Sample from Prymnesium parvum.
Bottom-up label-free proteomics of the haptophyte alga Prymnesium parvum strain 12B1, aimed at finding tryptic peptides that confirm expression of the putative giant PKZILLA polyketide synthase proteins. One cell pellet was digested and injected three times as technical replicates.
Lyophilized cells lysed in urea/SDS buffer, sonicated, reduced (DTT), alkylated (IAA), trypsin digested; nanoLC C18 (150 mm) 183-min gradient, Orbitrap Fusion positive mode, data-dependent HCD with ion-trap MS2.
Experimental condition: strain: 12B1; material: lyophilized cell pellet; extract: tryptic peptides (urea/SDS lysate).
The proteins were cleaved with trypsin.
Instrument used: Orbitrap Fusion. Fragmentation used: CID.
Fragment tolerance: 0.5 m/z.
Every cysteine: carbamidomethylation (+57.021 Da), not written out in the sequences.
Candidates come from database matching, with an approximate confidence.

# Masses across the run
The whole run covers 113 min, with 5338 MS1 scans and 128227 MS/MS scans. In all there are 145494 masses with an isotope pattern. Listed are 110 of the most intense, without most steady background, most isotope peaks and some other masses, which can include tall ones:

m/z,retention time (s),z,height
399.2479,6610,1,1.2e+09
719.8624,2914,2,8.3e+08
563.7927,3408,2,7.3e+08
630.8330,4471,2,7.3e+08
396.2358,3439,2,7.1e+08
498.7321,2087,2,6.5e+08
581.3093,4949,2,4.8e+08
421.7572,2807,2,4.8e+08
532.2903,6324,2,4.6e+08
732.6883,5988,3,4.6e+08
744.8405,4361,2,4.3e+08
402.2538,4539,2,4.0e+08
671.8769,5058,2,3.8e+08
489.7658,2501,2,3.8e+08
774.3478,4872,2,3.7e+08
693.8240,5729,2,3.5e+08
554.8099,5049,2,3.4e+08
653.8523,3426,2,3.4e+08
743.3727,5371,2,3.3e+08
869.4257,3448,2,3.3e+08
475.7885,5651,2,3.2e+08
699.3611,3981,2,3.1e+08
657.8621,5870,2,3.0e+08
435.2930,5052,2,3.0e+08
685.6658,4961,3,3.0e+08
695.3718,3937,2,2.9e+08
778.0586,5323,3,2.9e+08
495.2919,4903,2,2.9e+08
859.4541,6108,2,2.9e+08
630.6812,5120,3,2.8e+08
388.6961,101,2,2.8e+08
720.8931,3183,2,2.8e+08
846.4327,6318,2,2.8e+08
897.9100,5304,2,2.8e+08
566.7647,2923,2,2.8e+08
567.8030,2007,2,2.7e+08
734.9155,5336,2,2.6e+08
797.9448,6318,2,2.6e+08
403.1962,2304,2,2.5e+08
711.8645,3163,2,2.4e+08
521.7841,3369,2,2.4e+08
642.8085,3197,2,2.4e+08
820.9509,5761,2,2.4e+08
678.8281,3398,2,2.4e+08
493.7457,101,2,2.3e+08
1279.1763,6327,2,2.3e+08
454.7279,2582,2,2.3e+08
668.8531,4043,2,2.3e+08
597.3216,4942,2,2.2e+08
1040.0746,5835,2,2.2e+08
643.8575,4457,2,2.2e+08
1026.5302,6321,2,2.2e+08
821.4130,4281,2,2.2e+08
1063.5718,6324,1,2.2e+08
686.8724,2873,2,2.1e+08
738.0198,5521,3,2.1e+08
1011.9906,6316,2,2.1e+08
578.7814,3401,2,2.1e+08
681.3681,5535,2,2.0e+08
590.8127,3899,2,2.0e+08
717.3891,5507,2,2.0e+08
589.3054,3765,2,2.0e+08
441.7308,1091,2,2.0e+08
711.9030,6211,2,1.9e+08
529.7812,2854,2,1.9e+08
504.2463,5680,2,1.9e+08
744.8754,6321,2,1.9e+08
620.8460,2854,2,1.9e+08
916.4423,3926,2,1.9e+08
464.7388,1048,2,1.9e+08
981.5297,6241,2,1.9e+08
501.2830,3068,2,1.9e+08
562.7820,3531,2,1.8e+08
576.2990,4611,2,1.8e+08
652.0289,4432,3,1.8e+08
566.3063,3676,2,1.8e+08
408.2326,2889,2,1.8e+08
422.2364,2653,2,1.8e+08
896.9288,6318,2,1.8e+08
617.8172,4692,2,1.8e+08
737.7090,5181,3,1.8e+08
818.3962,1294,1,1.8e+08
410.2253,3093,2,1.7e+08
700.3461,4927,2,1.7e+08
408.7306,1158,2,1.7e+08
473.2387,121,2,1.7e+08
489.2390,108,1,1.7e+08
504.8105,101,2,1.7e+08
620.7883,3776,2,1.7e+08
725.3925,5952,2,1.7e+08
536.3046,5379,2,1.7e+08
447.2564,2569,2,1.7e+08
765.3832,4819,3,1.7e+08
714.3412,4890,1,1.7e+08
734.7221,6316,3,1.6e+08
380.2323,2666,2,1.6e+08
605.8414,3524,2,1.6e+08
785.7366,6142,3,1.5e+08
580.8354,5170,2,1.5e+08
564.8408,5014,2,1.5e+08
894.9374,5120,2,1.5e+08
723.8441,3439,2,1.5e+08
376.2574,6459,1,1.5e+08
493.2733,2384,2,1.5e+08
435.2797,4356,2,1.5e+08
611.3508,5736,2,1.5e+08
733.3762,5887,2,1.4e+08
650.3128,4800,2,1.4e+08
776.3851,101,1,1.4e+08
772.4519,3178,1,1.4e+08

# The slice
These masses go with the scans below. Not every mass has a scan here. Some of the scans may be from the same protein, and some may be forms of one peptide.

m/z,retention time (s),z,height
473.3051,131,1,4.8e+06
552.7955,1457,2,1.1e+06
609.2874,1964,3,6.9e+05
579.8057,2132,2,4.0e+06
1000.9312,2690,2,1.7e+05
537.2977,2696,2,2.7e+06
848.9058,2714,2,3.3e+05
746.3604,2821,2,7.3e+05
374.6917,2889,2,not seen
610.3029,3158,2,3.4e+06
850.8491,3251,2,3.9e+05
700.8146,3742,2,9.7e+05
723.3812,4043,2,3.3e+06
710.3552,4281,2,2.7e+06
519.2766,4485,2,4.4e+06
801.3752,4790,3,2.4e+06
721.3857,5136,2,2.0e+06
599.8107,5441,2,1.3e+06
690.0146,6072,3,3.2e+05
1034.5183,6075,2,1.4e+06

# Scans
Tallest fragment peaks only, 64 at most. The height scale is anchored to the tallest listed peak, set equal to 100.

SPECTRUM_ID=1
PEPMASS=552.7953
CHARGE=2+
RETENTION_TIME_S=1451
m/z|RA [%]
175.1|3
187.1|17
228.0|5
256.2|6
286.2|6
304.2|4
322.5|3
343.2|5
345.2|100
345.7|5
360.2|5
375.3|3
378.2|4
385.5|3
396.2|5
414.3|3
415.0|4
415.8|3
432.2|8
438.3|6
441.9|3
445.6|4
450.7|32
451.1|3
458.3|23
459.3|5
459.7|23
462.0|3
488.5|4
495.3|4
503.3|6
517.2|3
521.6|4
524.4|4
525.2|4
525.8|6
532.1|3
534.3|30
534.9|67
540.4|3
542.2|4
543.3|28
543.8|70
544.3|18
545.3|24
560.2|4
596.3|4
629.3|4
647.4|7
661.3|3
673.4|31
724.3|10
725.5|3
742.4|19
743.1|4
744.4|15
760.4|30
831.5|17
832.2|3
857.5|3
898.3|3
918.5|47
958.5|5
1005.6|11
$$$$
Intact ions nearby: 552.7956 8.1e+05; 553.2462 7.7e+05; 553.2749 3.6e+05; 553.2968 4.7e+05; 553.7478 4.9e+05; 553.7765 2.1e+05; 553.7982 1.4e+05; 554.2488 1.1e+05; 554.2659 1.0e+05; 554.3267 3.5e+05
Match: VSSSAQSLPTK
ID confidence: confident
Protein: Regulator of microtubule dynamics protein 1 (AB1Y20_009021, A0AB34K4I3)
Assigned peaks:
345.2,y3
458.3,y4
545.3,y5
673.4,y6
744.4,y7
831.5,y8
918.5,y9
459.7,y9++
1005.6,y10
503.3,y10++
187.1,b2
432.2,b5
647.4,b7
760.4,b8
857.5,b9
958.5,b10
450.7,y9-H2O++
256.2,b3-H2O
343.2,b4-H2O
414.3,b5-H2O
542.2,b6-H2O
543.3,b6-NH3
629.3,b7-H2O
742.4,b8-H2O
543.8,precursor-H2O++
459.3,y4 M+1

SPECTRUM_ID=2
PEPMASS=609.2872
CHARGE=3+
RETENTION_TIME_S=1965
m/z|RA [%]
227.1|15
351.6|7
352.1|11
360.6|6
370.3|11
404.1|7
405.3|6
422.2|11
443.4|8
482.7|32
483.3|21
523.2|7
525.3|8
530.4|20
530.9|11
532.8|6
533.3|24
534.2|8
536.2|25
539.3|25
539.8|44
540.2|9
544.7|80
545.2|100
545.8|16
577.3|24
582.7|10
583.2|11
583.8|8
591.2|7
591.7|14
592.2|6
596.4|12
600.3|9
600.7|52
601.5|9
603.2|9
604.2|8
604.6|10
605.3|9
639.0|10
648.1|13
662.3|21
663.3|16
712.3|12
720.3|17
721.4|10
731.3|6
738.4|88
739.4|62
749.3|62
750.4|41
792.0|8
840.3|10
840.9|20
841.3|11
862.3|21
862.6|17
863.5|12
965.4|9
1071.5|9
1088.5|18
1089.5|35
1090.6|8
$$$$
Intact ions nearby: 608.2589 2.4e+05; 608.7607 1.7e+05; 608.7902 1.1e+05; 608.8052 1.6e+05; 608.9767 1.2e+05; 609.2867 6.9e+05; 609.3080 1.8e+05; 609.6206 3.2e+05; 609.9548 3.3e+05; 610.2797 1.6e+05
Match: GGHAVTSQPELSEEEQK
ID confidence: confident
Protein: DUF2470 domain-containing protein (AB1Y20_016352, A0AB34IDR1)
Assigned peaks:
533.3,y4
662.3,y5
749.3,y6
862.3,y7
1088.5,y9
545.2,y9++
422.2,b5
523.2,b6
738.4,b8
482.7,b10++
539.8,b11++
582.7,b12++
712.3,b14++
840.3,b16++
731.3,y6-H2O
1071.5,y9-NH3
720.3,b8-H2O
360.6,b8-H2O++
530.4,b11-H2O++
534.2,y4 M+1
721.4,b8-H2O M+1

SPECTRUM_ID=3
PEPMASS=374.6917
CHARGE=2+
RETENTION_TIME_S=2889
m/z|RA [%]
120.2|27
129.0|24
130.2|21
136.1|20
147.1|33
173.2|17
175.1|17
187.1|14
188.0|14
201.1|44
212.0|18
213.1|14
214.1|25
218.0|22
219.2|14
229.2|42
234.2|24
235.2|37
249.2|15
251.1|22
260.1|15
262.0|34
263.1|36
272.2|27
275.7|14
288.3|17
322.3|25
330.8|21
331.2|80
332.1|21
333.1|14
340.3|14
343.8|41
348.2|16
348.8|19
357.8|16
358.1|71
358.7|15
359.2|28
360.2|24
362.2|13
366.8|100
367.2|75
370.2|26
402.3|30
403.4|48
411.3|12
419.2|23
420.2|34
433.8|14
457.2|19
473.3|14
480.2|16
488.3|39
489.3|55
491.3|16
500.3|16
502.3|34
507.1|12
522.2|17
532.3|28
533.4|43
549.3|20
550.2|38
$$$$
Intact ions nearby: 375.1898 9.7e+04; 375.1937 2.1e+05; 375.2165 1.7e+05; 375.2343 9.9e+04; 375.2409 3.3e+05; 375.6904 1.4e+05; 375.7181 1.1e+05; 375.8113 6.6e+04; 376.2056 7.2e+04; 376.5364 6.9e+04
Match: no reliable match

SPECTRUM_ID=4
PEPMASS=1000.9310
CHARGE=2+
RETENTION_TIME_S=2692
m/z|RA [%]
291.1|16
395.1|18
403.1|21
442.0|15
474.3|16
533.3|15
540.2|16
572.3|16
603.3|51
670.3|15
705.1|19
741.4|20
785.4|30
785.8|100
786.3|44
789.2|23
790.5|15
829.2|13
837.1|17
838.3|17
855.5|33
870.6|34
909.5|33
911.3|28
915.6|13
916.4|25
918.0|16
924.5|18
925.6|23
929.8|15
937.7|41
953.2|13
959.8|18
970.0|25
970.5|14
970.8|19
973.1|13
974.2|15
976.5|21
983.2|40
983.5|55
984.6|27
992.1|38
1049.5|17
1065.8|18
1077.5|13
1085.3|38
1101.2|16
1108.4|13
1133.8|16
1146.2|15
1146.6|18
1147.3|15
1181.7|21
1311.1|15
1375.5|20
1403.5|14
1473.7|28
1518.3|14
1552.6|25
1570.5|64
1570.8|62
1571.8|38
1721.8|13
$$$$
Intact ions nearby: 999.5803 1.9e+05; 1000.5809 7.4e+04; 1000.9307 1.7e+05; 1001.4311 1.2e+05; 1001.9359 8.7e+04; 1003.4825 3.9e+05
Match: AAGGSSPPTEDDPTDEAVER
ID confidence: confident
Protein: Thioredoxin domain-containing protein (AB1Y20_017664, A0AB34JNT1)
Assigned peaks:
474.3,y4
603.3,y5
916.4,y8
1146.6,y10
1473.7,y13
1570.5,y14
785.8,y14++
929.8,y18++
855.5,b10
970.5,b11
1085.3,b12
1552.6,y14-H2O
403.1,y3 or a6
992.1,precursor-H2O++

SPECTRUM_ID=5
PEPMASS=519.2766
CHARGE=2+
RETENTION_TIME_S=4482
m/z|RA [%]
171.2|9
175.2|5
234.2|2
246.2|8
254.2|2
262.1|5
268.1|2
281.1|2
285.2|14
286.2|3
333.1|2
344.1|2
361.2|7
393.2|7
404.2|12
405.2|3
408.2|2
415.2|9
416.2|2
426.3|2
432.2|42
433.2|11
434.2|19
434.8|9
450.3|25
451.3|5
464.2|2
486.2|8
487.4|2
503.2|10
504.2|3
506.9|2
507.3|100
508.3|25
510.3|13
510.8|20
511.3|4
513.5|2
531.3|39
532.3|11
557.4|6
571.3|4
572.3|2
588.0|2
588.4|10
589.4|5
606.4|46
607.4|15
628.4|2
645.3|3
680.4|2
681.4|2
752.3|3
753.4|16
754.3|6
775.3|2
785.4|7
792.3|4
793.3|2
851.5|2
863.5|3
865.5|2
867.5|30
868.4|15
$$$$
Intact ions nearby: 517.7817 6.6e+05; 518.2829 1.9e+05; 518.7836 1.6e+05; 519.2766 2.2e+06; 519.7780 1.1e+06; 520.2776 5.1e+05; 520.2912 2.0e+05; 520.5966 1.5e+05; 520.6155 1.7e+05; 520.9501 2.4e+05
Match: AVNFVGGFAR
ID confidence: confident
Protein: DUF2470 domain-containing protein (AB1Y20_016352, A0AB34IDR1)
Assigned peaks:
175.2,y1
246.2,y2
393.2,y3
450.3,y4
507.3,y5
254.2,y5++
606.4,y6
753.4,y7
867.5,y8
434.2,y8++
171.2,b2
285.2,b3
432.2,b4
531.3,b5
588.4,b6
645.3,b7
792.3,b8
863.5,b9
415.2,b4-NH3
571.3,b6-NH3
628.4,b7-NH3
775.3,b8-NH3
404.2,a4
510.3,precursor-H2O++
416.2,b4-NH3 M+1
433.2,b4 M+1
451.3,y4 M+1
508.3,y5 M+1
532.3,b5 M+1
572.3,b6-NH3 M+1
607.4,y6 M+1
754.3,y7 M+1
793.3,b8 M+1
868.4,y8 M+1

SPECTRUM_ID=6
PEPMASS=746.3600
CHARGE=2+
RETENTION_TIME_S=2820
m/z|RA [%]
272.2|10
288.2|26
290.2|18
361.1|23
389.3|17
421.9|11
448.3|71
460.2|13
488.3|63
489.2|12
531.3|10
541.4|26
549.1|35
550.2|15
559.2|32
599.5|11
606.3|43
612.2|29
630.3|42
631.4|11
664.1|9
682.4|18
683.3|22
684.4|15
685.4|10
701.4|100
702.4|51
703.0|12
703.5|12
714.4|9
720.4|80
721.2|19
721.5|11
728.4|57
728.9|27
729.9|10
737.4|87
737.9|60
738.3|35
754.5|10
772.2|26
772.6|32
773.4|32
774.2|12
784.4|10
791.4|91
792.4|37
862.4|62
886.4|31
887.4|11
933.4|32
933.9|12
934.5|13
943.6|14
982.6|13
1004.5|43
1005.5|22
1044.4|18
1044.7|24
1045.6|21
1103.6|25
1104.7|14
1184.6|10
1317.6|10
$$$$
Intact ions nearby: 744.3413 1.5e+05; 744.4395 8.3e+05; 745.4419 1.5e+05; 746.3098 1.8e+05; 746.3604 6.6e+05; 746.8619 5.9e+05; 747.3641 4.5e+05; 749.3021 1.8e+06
Match: ASMVVAAAANGTSADR
ID confidence: confident
Protein: Actin-related protein 3 (AB1Y20_006633, A0AB34IYB2)
Assigned peaks:
361.1,y3
448.3,y4
549.1,y5
606.3,y6
720.4,y7
791.4,y8
862.4,y9
933.4,y10
1004.5,y11
1103.6,y12
389.3,b4
488.3,b5
559.2,b6
630.3,b7
701.4,b8
886.4,b10
943.6,b11
1317.6,b15
683.3,b8-H2O
754.5,b9-H2O
1184.6,b14-H2O
460.2,a5
272.2,b3-H2O or y2-H2O
290.2,y2 or b3
531.3,a6 or y5-H2O
737.4,precursor-H2O++
489.2,b5 M+1
550.2,y5 M+1
631.4,b7 M+1
702.4,b8 M+1
792.4,y8 M+1
887.4,b10 M+1
1005.5,y11 M+1
1104.7,y12 M+1

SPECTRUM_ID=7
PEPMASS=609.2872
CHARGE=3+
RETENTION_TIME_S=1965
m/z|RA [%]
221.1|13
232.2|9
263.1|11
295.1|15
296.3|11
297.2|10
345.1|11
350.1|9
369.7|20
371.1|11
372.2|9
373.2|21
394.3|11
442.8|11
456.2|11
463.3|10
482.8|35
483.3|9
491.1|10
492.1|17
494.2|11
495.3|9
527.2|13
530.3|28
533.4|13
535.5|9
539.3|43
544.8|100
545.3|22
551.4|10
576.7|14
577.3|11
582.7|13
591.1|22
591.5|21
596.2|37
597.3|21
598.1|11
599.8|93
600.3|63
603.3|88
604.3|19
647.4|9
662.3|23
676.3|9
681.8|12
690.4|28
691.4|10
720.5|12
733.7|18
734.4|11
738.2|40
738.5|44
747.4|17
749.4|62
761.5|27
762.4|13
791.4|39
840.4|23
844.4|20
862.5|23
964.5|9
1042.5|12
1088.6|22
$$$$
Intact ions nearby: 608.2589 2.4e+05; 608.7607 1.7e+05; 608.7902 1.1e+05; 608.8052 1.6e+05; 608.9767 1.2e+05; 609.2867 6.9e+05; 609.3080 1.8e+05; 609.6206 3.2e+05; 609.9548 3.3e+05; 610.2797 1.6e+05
The same precursor as scan 2 and at about the same time. Recurring here: scan 2's b12++, b16++, y4, y5, y6, y7, y9 and y9++.
Match: GGHAVTSQPELSEEEQK
ID confidence: probable
Protein: DUF2470 domain-containing protein (AB1Y20_016352, A0AB34IDR1)
Assigned peaks:
533.4,y4
662.3,y5
749.4,y6
862.5,y7
1088.6,y9
544.8,y9++
738.5,b8
369.7,b8++
964.5,b10
482.8,b10++
539.3,b11++
582.7,b12++
647.4,b13++
840.4,b16++
603.3,precursor-H2O+++

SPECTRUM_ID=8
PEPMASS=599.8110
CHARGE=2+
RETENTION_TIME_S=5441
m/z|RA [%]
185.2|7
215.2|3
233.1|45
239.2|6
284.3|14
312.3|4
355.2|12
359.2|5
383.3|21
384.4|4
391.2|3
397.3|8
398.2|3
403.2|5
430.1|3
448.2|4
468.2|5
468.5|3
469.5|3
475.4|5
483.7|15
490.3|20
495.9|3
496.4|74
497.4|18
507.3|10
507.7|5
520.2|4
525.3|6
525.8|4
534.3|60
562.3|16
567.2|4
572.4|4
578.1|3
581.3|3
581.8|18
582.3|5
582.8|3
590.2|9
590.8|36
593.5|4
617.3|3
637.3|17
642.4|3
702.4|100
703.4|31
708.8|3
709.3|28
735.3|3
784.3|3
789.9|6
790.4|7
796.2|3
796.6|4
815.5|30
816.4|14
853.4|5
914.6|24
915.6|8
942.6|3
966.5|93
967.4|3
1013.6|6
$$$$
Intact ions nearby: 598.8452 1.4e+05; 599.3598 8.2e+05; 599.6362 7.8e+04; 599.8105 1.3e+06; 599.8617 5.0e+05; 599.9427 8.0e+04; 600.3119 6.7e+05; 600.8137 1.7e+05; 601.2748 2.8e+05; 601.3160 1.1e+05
Match: HNNPVFSGITL
ID confidence: confident
Protein: Actin-related protein 3 (AB1Y20_006633, A0AB34IYB2)
Assigned peaks:
233.1,y2
403.2,y4
490.3,y5
637.3,y6
562.3,b5
709.3,b6
355.2,b6++
853.4,b8
966.5,b9
483.7,b9++
215.2,y2-H2O
534.3,b10++ or a5
590.8,precursor-H2O++
967.4,b9 M+1

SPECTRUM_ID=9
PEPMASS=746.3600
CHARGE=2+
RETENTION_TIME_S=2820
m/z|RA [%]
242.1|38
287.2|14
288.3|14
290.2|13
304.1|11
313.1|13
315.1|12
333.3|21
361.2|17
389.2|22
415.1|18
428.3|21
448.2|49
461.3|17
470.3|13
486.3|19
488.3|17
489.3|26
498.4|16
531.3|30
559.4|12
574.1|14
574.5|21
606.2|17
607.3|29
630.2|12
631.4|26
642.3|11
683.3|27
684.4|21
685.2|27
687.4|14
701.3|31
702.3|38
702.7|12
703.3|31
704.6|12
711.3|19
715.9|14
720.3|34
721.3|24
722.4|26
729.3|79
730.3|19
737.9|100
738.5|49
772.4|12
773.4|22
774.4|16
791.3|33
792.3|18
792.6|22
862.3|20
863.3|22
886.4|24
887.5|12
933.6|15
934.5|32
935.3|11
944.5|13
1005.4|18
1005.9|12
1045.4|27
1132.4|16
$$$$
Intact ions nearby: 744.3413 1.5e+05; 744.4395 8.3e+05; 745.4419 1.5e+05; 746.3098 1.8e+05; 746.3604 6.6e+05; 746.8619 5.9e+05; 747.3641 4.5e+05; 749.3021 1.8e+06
Same precursor as scan 6 and at about the same time. The peaks in common include that scan's b8, b10, y3, y4, y6, y7, y8 and y9.
Match: ASMVVAAAANGTSADR
ID confidence: confident
Protein: Actin-related protein 3 (AB1Y20_006633, A0AB34IYB2)
Assigned peaks:
361.2,y3
448.2,y4
606.2,y6
720.3,y7
791.3,y8
862.3,y9
389.2,b4
488.3,b5
630.2,b7
701.3,b8
772.4,b9
886.4,b10
683.3,b8-H2O
531.3,a6
290.2,y2 or b3
702.3,y7-H2O or y15-H2O++
792.3,y8 M+1
887.5,b10 M+1

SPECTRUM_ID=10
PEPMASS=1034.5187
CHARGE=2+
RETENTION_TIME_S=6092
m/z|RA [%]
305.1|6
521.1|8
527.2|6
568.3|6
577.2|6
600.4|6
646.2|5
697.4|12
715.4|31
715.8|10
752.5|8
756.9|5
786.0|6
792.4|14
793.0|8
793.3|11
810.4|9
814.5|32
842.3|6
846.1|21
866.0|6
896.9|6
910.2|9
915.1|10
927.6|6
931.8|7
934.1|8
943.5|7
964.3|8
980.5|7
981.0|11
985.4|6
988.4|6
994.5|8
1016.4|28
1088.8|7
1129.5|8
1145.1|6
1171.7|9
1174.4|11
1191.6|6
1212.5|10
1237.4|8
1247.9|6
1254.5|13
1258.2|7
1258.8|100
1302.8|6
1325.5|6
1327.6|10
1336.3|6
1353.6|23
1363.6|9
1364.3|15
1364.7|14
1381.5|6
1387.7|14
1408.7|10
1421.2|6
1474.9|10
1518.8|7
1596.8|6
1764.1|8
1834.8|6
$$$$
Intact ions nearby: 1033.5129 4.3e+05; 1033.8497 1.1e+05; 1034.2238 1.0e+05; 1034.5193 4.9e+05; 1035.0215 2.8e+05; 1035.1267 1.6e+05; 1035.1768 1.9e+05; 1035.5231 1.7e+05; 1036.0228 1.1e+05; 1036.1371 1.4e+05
Match: MGYAGNSEPSFIVPTVIGTK
ID confidence: probable
Protein: Actin-related protein 3 (AB1Y20_006633, A0AB34IYB2)
Assigned peaks:
305.1,y3
715.4,y7
814.5,y8
927.6,y9
1258.8,y12
1387.7,y13
1474.9,y14
810.4,b8
994.5,b10
1254.5,b12
1353.6,b13
1764.1,b17
600.4,y6-H2O
697.4,y7-H2O
786.0,y15-H2O++
577.2,b6-NH3
792.4,b8-H2O
1237.4,b12-NH3

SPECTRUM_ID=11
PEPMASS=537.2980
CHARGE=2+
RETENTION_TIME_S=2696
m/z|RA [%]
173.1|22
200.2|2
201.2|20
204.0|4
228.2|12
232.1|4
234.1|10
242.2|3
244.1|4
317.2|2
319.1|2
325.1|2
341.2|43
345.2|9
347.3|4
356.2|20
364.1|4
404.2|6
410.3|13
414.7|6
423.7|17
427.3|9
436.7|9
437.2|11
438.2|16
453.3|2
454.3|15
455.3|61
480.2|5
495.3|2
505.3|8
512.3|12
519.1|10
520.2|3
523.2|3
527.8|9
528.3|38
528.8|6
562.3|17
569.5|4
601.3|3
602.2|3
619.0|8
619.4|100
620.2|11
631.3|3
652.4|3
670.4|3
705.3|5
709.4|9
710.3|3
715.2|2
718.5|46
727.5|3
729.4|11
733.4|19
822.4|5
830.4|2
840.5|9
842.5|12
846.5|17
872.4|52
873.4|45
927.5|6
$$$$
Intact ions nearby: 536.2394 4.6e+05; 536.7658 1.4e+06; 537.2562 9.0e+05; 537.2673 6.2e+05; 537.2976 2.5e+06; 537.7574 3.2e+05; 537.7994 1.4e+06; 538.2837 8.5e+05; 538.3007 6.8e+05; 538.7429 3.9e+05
Match: GGIQVGGTGLSK
ID confidence: confident
Protein: W2 domain-containing protein (AB1Y20_014881, A0AB34JYS4)
Assigned peaks:
234.1,y2
347.3,y3
404.2,y4
505.3,y5
562.3,y6
619.4,y7
718.5,y8
846.5,y9
423.7,y9++
228.2,b3
356.2,b4
455.3,b5
512.3,b6
569.5,b7
670.4,b8
727.5,b9
840.5,b10
927.5,b11
601.3,y7-H2O
437.2,b5-H2O
438.2,b5-NH3
495.3,b6-NH3
652.4,b8-H2O
709.4,b9-H2O
822.4,b10-H2O
200.2,a3
427.3,a5
528.3,precursor-H2O++
620.2,y7 M+1

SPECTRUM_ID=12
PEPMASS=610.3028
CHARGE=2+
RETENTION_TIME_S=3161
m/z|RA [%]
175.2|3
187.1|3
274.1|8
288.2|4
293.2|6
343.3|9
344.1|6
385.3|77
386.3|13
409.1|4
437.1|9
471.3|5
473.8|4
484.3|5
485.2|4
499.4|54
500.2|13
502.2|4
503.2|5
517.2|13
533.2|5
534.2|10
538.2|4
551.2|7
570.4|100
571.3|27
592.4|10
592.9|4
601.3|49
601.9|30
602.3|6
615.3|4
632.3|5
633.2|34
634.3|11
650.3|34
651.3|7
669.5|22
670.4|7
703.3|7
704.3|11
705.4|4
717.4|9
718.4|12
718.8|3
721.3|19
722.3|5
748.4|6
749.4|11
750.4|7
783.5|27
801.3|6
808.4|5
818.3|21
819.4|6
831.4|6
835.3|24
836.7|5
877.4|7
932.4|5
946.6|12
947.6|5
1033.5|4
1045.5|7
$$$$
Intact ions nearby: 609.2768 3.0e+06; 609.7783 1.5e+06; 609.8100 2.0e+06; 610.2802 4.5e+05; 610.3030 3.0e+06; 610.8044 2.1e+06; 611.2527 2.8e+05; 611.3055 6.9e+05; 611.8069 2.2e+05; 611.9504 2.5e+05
Match: SGEYNVANPIR
ID confidence: confident
Protein: Actin-related protein 3 (AB1Y20_006633, A0AB34IYB2)
Assigned peaks:
175.2,y1
288.2,y2
385.3,y3
499.4,y4
570.4,y5
669.5,y6
783.5,y7
946.6,y8
473.8,y8++
274.1,b3
437.1,b4
551.2,b5
650.3,b6
721.3,b7
835.3,b8
932.4,b9
1045.5,b10
533.2,b5-H2O
534.2,b5-NH3
632.3,b6-H2O
633.2,b6-NH3
703.3,b7-H2O
704.3,b7-NH3
818.3,b8-NH3
409.1,a4
601.3,precursor-H2O++
386.3,y3 M+1
500.2,y4 M+1
571.3,y5 M+1
634.3,b6-NH3 M+1
651.3,b6 M+1
670.4,y6 M+1
705.4,b7-NH3 M+1
722.3,b7 M+1
819.4,b8-NH3 M+1
947.6,y8 M+1

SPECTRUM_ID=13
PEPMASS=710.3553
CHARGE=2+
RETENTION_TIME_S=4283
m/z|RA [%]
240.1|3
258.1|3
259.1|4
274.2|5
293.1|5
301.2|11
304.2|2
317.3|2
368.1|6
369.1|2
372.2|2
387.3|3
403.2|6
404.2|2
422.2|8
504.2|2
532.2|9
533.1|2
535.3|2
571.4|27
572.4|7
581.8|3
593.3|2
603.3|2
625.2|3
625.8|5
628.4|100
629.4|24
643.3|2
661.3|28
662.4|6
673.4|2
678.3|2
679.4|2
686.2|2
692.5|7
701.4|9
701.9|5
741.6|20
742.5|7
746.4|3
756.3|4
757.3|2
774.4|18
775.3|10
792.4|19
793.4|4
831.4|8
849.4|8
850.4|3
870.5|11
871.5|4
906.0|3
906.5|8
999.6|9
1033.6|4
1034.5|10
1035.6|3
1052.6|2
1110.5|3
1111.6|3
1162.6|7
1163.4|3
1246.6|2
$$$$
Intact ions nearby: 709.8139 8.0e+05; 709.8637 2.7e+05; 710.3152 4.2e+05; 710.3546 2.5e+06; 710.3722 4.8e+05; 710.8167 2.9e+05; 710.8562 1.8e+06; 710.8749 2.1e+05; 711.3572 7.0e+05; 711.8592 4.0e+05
Match: EQYEEIGPSIVR
ID confidence: confident
Protein: Actin-related protein 3 (AB1Y20_006633, A0AB34IYB2)
Assigned peaks:
274.2,y2
387.3,y3
571.4,y5
628.4,y6
741.6,y7
870.5,y8
999.6,y9
1162.6,y10
258.1,b2
679.4,b5
792.4,b6
849.4,b7
1033.6,b9
240.1,b2-H2O
403.2,b3-H2O
532.2,b4-H2O
661.3,b5-H2O
774.4,b6-H2O
831.4,b7-H2O
701.4,precursor-H2O++
572.4,y5 M+1
629.4,y6 M+1
742.5,y7 M+1
793.4,b6 M+1
850.4,b7 M+1
871.5,y8 M+1
1163.4,y10 M+1

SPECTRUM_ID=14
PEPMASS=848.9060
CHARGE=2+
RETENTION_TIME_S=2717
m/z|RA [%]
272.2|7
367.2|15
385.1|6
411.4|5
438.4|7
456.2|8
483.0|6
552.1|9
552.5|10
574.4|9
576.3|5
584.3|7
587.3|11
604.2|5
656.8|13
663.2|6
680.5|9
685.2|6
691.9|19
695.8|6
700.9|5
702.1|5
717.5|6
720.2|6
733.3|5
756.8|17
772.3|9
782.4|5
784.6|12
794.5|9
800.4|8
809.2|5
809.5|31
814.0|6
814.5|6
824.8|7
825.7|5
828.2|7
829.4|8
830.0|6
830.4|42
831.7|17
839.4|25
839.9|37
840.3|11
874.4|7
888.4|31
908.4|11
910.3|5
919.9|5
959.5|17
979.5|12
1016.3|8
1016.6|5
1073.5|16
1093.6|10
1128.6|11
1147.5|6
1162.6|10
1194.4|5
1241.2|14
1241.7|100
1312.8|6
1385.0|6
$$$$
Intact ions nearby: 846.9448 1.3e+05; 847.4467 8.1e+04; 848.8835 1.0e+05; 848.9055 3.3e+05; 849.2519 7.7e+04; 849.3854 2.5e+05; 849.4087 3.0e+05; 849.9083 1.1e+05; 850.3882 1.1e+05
Match: LAAEAPAGGAPSEAEEAR
ID confidence: probable
Protein: PWI domain-containing protein (AB1Y20_012868, A0AB34IJ29)
Assigned peaks:
888.4,y8
959.5,y9
1016.6,y10
1073.5,y11
1241.7,y13
1312.8,y14
656.8,y14++
756.8,y16++
385.1,b4
456.2,b5
809.5,b10
367.2,b4-H2O
438.4,b5-H2O
663.2,b8-H2O
839.9,precursor-H2O++

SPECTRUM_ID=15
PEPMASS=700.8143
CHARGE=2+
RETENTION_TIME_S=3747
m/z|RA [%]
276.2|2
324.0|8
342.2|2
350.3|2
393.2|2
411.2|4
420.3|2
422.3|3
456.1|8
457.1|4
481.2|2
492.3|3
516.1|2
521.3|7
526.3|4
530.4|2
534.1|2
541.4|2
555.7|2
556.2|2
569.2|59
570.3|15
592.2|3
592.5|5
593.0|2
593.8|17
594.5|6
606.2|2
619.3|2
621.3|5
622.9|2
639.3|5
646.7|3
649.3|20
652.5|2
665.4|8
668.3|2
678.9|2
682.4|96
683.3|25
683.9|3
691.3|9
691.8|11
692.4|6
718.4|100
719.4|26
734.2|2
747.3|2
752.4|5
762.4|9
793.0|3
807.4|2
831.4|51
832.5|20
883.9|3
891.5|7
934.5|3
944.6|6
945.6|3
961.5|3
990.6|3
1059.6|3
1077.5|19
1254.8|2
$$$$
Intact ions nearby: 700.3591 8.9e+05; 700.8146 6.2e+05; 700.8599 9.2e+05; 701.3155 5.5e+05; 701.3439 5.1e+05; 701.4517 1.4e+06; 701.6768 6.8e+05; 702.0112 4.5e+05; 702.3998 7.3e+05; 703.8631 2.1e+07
Match: YCSVELGANMTR
ID confidence: confident
Protein: W2 domain-containing protein (AB1Y20_014881, A0AB34JYS4)
Assigned peaks:
276.2,y2
521.3,y4
592.2,y5
649.3,y6
762.4,y7
891.5,y8
990.6,y9
1077.5,y10
619.3,y11++
324.0,b2
411.2,b3
639.3,b5
752.4,b6
1059.6,y10-H2O
393.2,b3-H2O
492.3,b4-H2O
621.3,b5-H2O
691.8,precursor-H2O++

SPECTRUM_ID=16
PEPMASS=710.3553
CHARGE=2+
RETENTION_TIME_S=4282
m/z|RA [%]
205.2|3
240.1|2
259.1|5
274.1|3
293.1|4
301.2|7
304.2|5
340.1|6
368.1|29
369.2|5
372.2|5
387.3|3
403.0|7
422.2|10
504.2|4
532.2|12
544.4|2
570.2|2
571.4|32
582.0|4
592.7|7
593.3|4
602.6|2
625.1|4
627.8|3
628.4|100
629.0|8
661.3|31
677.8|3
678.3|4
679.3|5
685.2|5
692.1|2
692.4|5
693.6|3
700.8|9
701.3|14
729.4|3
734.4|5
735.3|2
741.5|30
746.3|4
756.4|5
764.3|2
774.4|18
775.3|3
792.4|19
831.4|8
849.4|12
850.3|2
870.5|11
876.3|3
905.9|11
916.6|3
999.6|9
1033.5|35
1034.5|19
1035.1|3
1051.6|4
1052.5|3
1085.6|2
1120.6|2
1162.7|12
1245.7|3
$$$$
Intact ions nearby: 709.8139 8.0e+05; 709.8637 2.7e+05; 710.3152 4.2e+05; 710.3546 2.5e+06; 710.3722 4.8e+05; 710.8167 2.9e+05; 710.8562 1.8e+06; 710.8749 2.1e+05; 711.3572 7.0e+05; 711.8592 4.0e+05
Same precursor as scan 13 and at about the same time. Shared peaks include that scan's y2, y3, y5, y6, y7, y8, y9 and y10.
Match: EQYEEIGPSIVR
ID confidence: confident
Protein: Actin-related protein 3 (AB1Y20_006633, A0AB34IYB2)
Assigned peaks:
274.1,y2
387.3,y3
571.4,y5
628.4,y6
741.5,y7
870.5,y8
999.6,y9
1162.7,y10
582.0,y10++
679.3,b5
792.4,b6
849.4,b7
1033.5,b9
1245.7,b11
240.1,b2-H2O
532.2,b4-H2O
661.3,b5-H2O
774.4,b6-H2O
831.4,b7-H2O
701.3,precursor-H2O++
775.3,b6-H2O M+1
850.3,b7 M+1
1034.5,b9 M+1

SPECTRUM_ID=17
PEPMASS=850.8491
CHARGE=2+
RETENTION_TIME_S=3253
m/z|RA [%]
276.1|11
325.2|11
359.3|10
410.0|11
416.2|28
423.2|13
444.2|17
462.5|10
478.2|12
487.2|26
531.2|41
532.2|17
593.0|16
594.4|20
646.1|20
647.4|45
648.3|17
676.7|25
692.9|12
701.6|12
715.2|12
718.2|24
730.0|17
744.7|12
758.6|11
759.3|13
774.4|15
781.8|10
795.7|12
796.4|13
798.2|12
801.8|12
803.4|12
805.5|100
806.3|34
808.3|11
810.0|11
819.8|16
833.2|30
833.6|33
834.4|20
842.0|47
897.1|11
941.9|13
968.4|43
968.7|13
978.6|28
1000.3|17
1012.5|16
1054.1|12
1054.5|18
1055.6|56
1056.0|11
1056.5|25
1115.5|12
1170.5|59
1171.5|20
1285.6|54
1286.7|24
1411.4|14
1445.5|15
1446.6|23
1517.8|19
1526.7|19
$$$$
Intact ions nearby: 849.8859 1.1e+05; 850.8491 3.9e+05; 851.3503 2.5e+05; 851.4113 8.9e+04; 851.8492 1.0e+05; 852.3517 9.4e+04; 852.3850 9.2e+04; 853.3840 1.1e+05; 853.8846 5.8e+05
Match: PSACDDSYSACAGALR
ID confidence: confident
Protein: Uncharacterized protein (AB1Y20_001610, A0AB34KCI5)
Assigned peaks:
359.3,y3
487.2,y5
647.4,y6
718.2,y7
805.5,y8
968.4,y9
1055.6,y10
1170.5,y11
1285.6,y12
1445.5,y13
531.2,b5
646.1,b6
1054.5,b10
1526.7,b15
715.2,b7-H2O
416.2,y4 or b4
842.0,precursor-H2O++
532.2,b5 M+1
648.3,y6 M+1
806.3,y8 M+1
1171.5,y11 M+1
1286.7,y12 M+1

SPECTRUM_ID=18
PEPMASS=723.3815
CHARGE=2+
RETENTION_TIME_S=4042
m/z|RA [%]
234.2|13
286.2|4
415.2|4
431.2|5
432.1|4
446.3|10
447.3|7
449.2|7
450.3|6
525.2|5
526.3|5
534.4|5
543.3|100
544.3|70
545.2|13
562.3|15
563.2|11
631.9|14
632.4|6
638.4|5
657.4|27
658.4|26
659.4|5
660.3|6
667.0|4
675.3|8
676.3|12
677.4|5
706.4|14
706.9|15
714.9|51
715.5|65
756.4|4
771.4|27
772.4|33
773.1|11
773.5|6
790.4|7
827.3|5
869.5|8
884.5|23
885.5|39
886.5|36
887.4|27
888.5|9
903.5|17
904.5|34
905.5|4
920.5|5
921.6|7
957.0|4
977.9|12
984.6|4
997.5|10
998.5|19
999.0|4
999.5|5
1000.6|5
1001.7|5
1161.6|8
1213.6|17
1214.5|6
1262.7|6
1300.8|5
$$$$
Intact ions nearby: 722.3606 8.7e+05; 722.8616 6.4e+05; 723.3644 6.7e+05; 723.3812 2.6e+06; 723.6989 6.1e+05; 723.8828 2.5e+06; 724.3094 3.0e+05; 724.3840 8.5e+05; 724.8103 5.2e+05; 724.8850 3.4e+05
Match: LATYILNNPPDSK
ID confidence: confident
Protein: W2 domain-containing protein (AB1Y20_014881, A0AB34JYS4)
Assigned peaks:
234.2,y2
446.3,y4
543.3,y5
657.4,y6
771.4,y7
884.5,y8
997.5,y9
667.0,y12++
286.2,b3
449.2,b4
562.3,b5
675.3,b6
903.5,b8
1000.6,b9
525.2,y5-H2O
526.3,y5-NH3
431.2,b4-H2O
772.4,b7-NH3
885.5,b8-H2O
534.4,a5

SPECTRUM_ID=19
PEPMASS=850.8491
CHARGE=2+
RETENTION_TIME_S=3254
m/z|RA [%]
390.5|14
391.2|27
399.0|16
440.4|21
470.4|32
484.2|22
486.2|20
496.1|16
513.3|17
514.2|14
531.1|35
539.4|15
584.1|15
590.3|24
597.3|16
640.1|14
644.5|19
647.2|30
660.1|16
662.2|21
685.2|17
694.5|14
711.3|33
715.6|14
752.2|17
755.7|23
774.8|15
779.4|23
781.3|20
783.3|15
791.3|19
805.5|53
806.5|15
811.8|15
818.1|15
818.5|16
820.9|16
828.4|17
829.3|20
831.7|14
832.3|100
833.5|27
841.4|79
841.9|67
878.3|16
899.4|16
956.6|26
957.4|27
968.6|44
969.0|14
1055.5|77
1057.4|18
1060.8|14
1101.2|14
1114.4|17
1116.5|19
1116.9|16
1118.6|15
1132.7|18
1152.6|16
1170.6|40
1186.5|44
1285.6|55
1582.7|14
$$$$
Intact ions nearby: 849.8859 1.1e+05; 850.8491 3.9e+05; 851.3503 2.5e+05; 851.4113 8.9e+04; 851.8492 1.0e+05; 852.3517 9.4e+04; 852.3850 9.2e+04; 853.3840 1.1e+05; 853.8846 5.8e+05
Same precursor as scan 17 and at about the same time. The peaks in common include scan 17's b5, y6, y8, y9, y10, y11 and y12.
Match: PSACDDSYSACAGALR
ID confidence: probable
Protein: Uncharacterized protein (AB1Y20_001610, A0AB34KCI5)
Assigned peaks:
647.2,y6
805.5,y8
968.6,y9
1055.5,y10
1170.6,y11
1285.6,y12
531.1,b5
1152.6,y11-H2O
513.3,b5-H2O
878.3,b8-H2O
841.4,precursor-H2O++
806.5,y8 M+1

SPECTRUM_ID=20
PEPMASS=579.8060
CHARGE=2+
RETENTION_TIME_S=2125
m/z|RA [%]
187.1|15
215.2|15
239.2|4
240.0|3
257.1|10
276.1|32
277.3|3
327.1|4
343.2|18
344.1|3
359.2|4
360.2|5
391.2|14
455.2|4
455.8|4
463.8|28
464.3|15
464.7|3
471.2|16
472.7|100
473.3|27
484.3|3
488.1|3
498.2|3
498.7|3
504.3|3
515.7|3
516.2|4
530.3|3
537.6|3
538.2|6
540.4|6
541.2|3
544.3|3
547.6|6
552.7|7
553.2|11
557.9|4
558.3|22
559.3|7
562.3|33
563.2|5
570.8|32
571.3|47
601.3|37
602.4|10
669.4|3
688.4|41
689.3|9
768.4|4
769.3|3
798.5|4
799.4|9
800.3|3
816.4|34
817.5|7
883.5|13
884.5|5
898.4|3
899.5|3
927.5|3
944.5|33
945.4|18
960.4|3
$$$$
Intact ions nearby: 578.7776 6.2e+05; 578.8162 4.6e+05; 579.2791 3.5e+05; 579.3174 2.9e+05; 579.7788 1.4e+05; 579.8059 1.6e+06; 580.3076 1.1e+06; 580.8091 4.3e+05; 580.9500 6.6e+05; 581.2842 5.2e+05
Match: TIQQSPIDTR
ID confidence: confident
Protein: Actin-related protein 3 (AB1Y20_006633, A0AB34IYB2)
Assigned peaks:
276.1,y2
391.2,y3
504.3,y4
601.3,y5
688.4,y6
816.4,y7
944.5,y8
472.7,y8++
215.2,b2
343.2,b3
471.2,b4
558.3,b5
768.4,b7
883.5,b8
798.5,y7-H2O
799.4,y7-NH3
927.5,y8-NH3
463.8,y8-H2O++
187.1,a2
530.3,a5
571.3,precursor-H2O++
559.3,b5 M+1
602.4,y5 M+1
689.3,y6 M+1
769.3,b7 M+1
800.3,y7-NH3 M+1
817.5,y7 M+1
884.5,b8 M+1
945.4,y8 M+1

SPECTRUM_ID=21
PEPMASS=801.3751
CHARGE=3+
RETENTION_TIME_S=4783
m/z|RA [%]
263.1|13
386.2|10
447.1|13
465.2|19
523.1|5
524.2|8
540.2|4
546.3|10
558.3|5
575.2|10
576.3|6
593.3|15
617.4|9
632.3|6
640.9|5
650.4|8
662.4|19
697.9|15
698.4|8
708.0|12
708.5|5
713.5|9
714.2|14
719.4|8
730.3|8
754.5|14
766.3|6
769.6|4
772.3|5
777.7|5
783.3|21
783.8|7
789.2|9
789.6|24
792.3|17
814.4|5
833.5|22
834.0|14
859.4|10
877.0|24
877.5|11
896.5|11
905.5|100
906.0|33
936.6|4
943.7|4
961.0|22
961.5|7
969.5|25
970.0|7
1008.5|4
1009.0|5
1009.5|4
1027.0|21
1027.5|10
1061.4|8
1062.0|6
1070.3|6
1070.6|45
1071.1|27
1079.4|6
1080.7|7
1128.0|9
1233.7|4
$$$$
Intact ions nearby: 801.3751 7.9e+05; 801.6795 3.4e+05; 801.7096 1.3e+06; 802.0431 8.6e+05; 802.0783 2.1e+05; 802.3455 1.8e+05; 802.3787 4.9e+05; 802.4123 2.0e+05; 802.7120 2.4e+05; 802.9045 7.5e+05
Match: FDSDQGSGTIAGWHETPVLQEK
ID confidence: confident
Protein: W2 domain-containing protein (AB1Y20_014881, A0AB34JYS4)
Assigned peaks:
713.5,y6
814.4,y7
1080.7,y9
697.9,y12++
754.5,y13++
833.5,y15++
877.0,y16++
905.5,y17++
969.5,y18++
1027.0,y19++
1070.6,y20++
714.2,y20+++
1128.0,y21++
263.1,b2
465.2,b4
593.3,b5
650.4,b6
1008.5,b10
1079.4,b11
730.3,b14++
386.2,y3-H2O
896.5,y17-H2O++
447.1,b4-H2O
575.2,b5-H2O
632.3,b6-H2O
719.4,b7-H2O
766.3,a8

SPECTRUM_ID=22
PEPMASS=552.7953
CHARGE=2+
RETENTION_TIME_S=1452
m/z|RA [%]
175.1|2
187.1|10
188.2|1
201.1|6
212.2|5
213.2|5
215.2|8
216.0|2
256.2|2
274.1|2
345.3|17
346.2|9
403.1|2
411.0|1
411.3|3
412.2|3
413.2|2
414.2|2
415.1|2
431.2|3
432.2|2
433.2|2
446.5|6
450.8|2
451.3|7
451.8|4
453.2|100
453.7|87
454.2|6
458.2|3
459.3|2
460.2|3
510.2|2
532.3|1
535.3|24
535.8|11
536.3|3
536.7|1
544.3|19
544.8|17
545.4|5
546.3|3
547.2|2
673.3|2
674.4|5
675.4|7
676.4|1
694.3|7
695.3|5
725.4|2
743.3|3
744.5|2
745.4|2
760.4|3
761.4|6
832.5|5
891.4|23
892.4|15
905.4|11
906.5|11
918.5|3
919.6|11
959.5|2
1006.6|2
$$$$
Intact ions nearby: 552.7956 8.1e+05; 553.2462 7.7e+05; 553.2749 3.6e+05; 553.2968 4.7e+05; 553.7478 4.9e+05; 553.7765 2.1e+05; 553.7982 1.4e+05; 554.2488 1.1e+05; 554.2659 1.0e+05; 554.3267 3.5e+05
The same precursor as scan 1 and at about the same time. The peaks in common include scan 1's b2, b8, y3, y4, y6 and y9.
Match: VSSSAQSLPTK
ID confidence: probable
Protein: Regulator of microtubule dynamics protein 1 (AB1Y20_009021, A0AB34K4I3)
Assigned peaks:
345.3,y3
458.2,y4
673.3,y6
918.5,y9
187.1,b2
274.1,b3
760.4,b8
743.3,b8-NH3

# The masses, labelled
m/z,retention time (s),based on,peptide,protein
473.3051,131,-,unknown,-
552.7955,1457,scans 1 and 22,VSSSAQSLPTK,Regulator of microtubule dynamics protein 1 (A0AB34K4I3)
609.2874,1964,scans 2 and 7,GGHAVTSQPELSEEEQK,DUF2470 domain-containing protein (A0AB34IDR1)
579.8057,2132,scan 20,TIQQSPIDTR,Actin-related protein 3 (A0AB34IYB2)
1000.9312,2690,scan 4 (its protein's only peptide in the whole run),AAGGSSPPTEDDPTDEAVER,Thioredoxin domain-containing protein (A0AB34JNT1) (rests on one peptide)
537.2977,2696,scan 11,GGIQVGGTGLSK,W2 domain-containing protein (A0AB34JYS4)
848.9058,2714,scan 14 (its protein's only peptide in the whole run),LAAEAPAGGAPSEAEEAR,PWI domain-containing protein (A0AB34IJ29) (rests on one peptide)
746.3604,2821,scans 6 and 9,ASMVVAAAANGTSADR,Actin-related protein 3 (A0AB34IYB2)
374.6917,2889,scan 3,unknown,-
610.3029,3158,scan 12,SGEYNVANPIR,Actin-related protein 3 (A0AB34IYB2)
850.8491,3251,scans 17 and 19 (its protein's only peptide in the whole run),PSACDDSYSACAGALR,Uncharacterized protein (A0AB34KCI5) (rests on one peptide)
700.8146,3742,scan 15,YCSVELGANMTR,W2 domain-containing protein (A0AB34JYS4)
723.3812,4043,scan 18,LATYILNNPPDSK,W2 domain-containing protein (A0AB34JYS4)
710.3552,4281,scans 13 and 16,EQYEEIGPSIVR,Actin-related protein 3 (A0AB34IYB2)
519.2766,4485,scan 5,AVNFVGGFAR,DUF2470 domain-containing protein (A0AB34IDR1)
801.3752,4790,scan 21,FDSDQGSGTIAGWHETPVLQEK,W2 domain-containing protein (A0AB34JYS4)
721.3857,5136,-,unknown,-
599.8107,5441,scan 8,HNNPVFSGITL,Actin-related protein 3 (A0AB34IYB2)
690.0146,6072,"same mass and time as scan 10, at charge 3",MGYAGNSEPSFIVPTVIGTK,Actin-related protein 3 (A0AB34IYB2)
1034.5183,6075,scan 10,MGYAGNSEPSFIVPTVIGTK,Actin-related protein 3 (A0AB34IYB2)

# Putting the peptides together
- Scans 2, 5 and 7: 2 peptides of DUF2470 domain-containing protein (AB1Y20_016352, A0AB34IDR1). These scans cover residues 65-81 and 228-237 of its 358 residues.
- Scans 6, 8, 9, 10, 12, 13, 16 and 20: 6 peptides of Actin-related protein 3 (AB1Y20_006633, A0AB34IYB2). These scans cover residues 69-88, 115-125, 197-212, 352-361 and 447-469 of its 469 residues.
- Scans 11, 15, 18 and 21: 4 peptides of W2 domain-containing protein (AB1Y20_014881, A0AB34JYS4). These scans cover residues 56-89 and 136-160 of its 404 residues.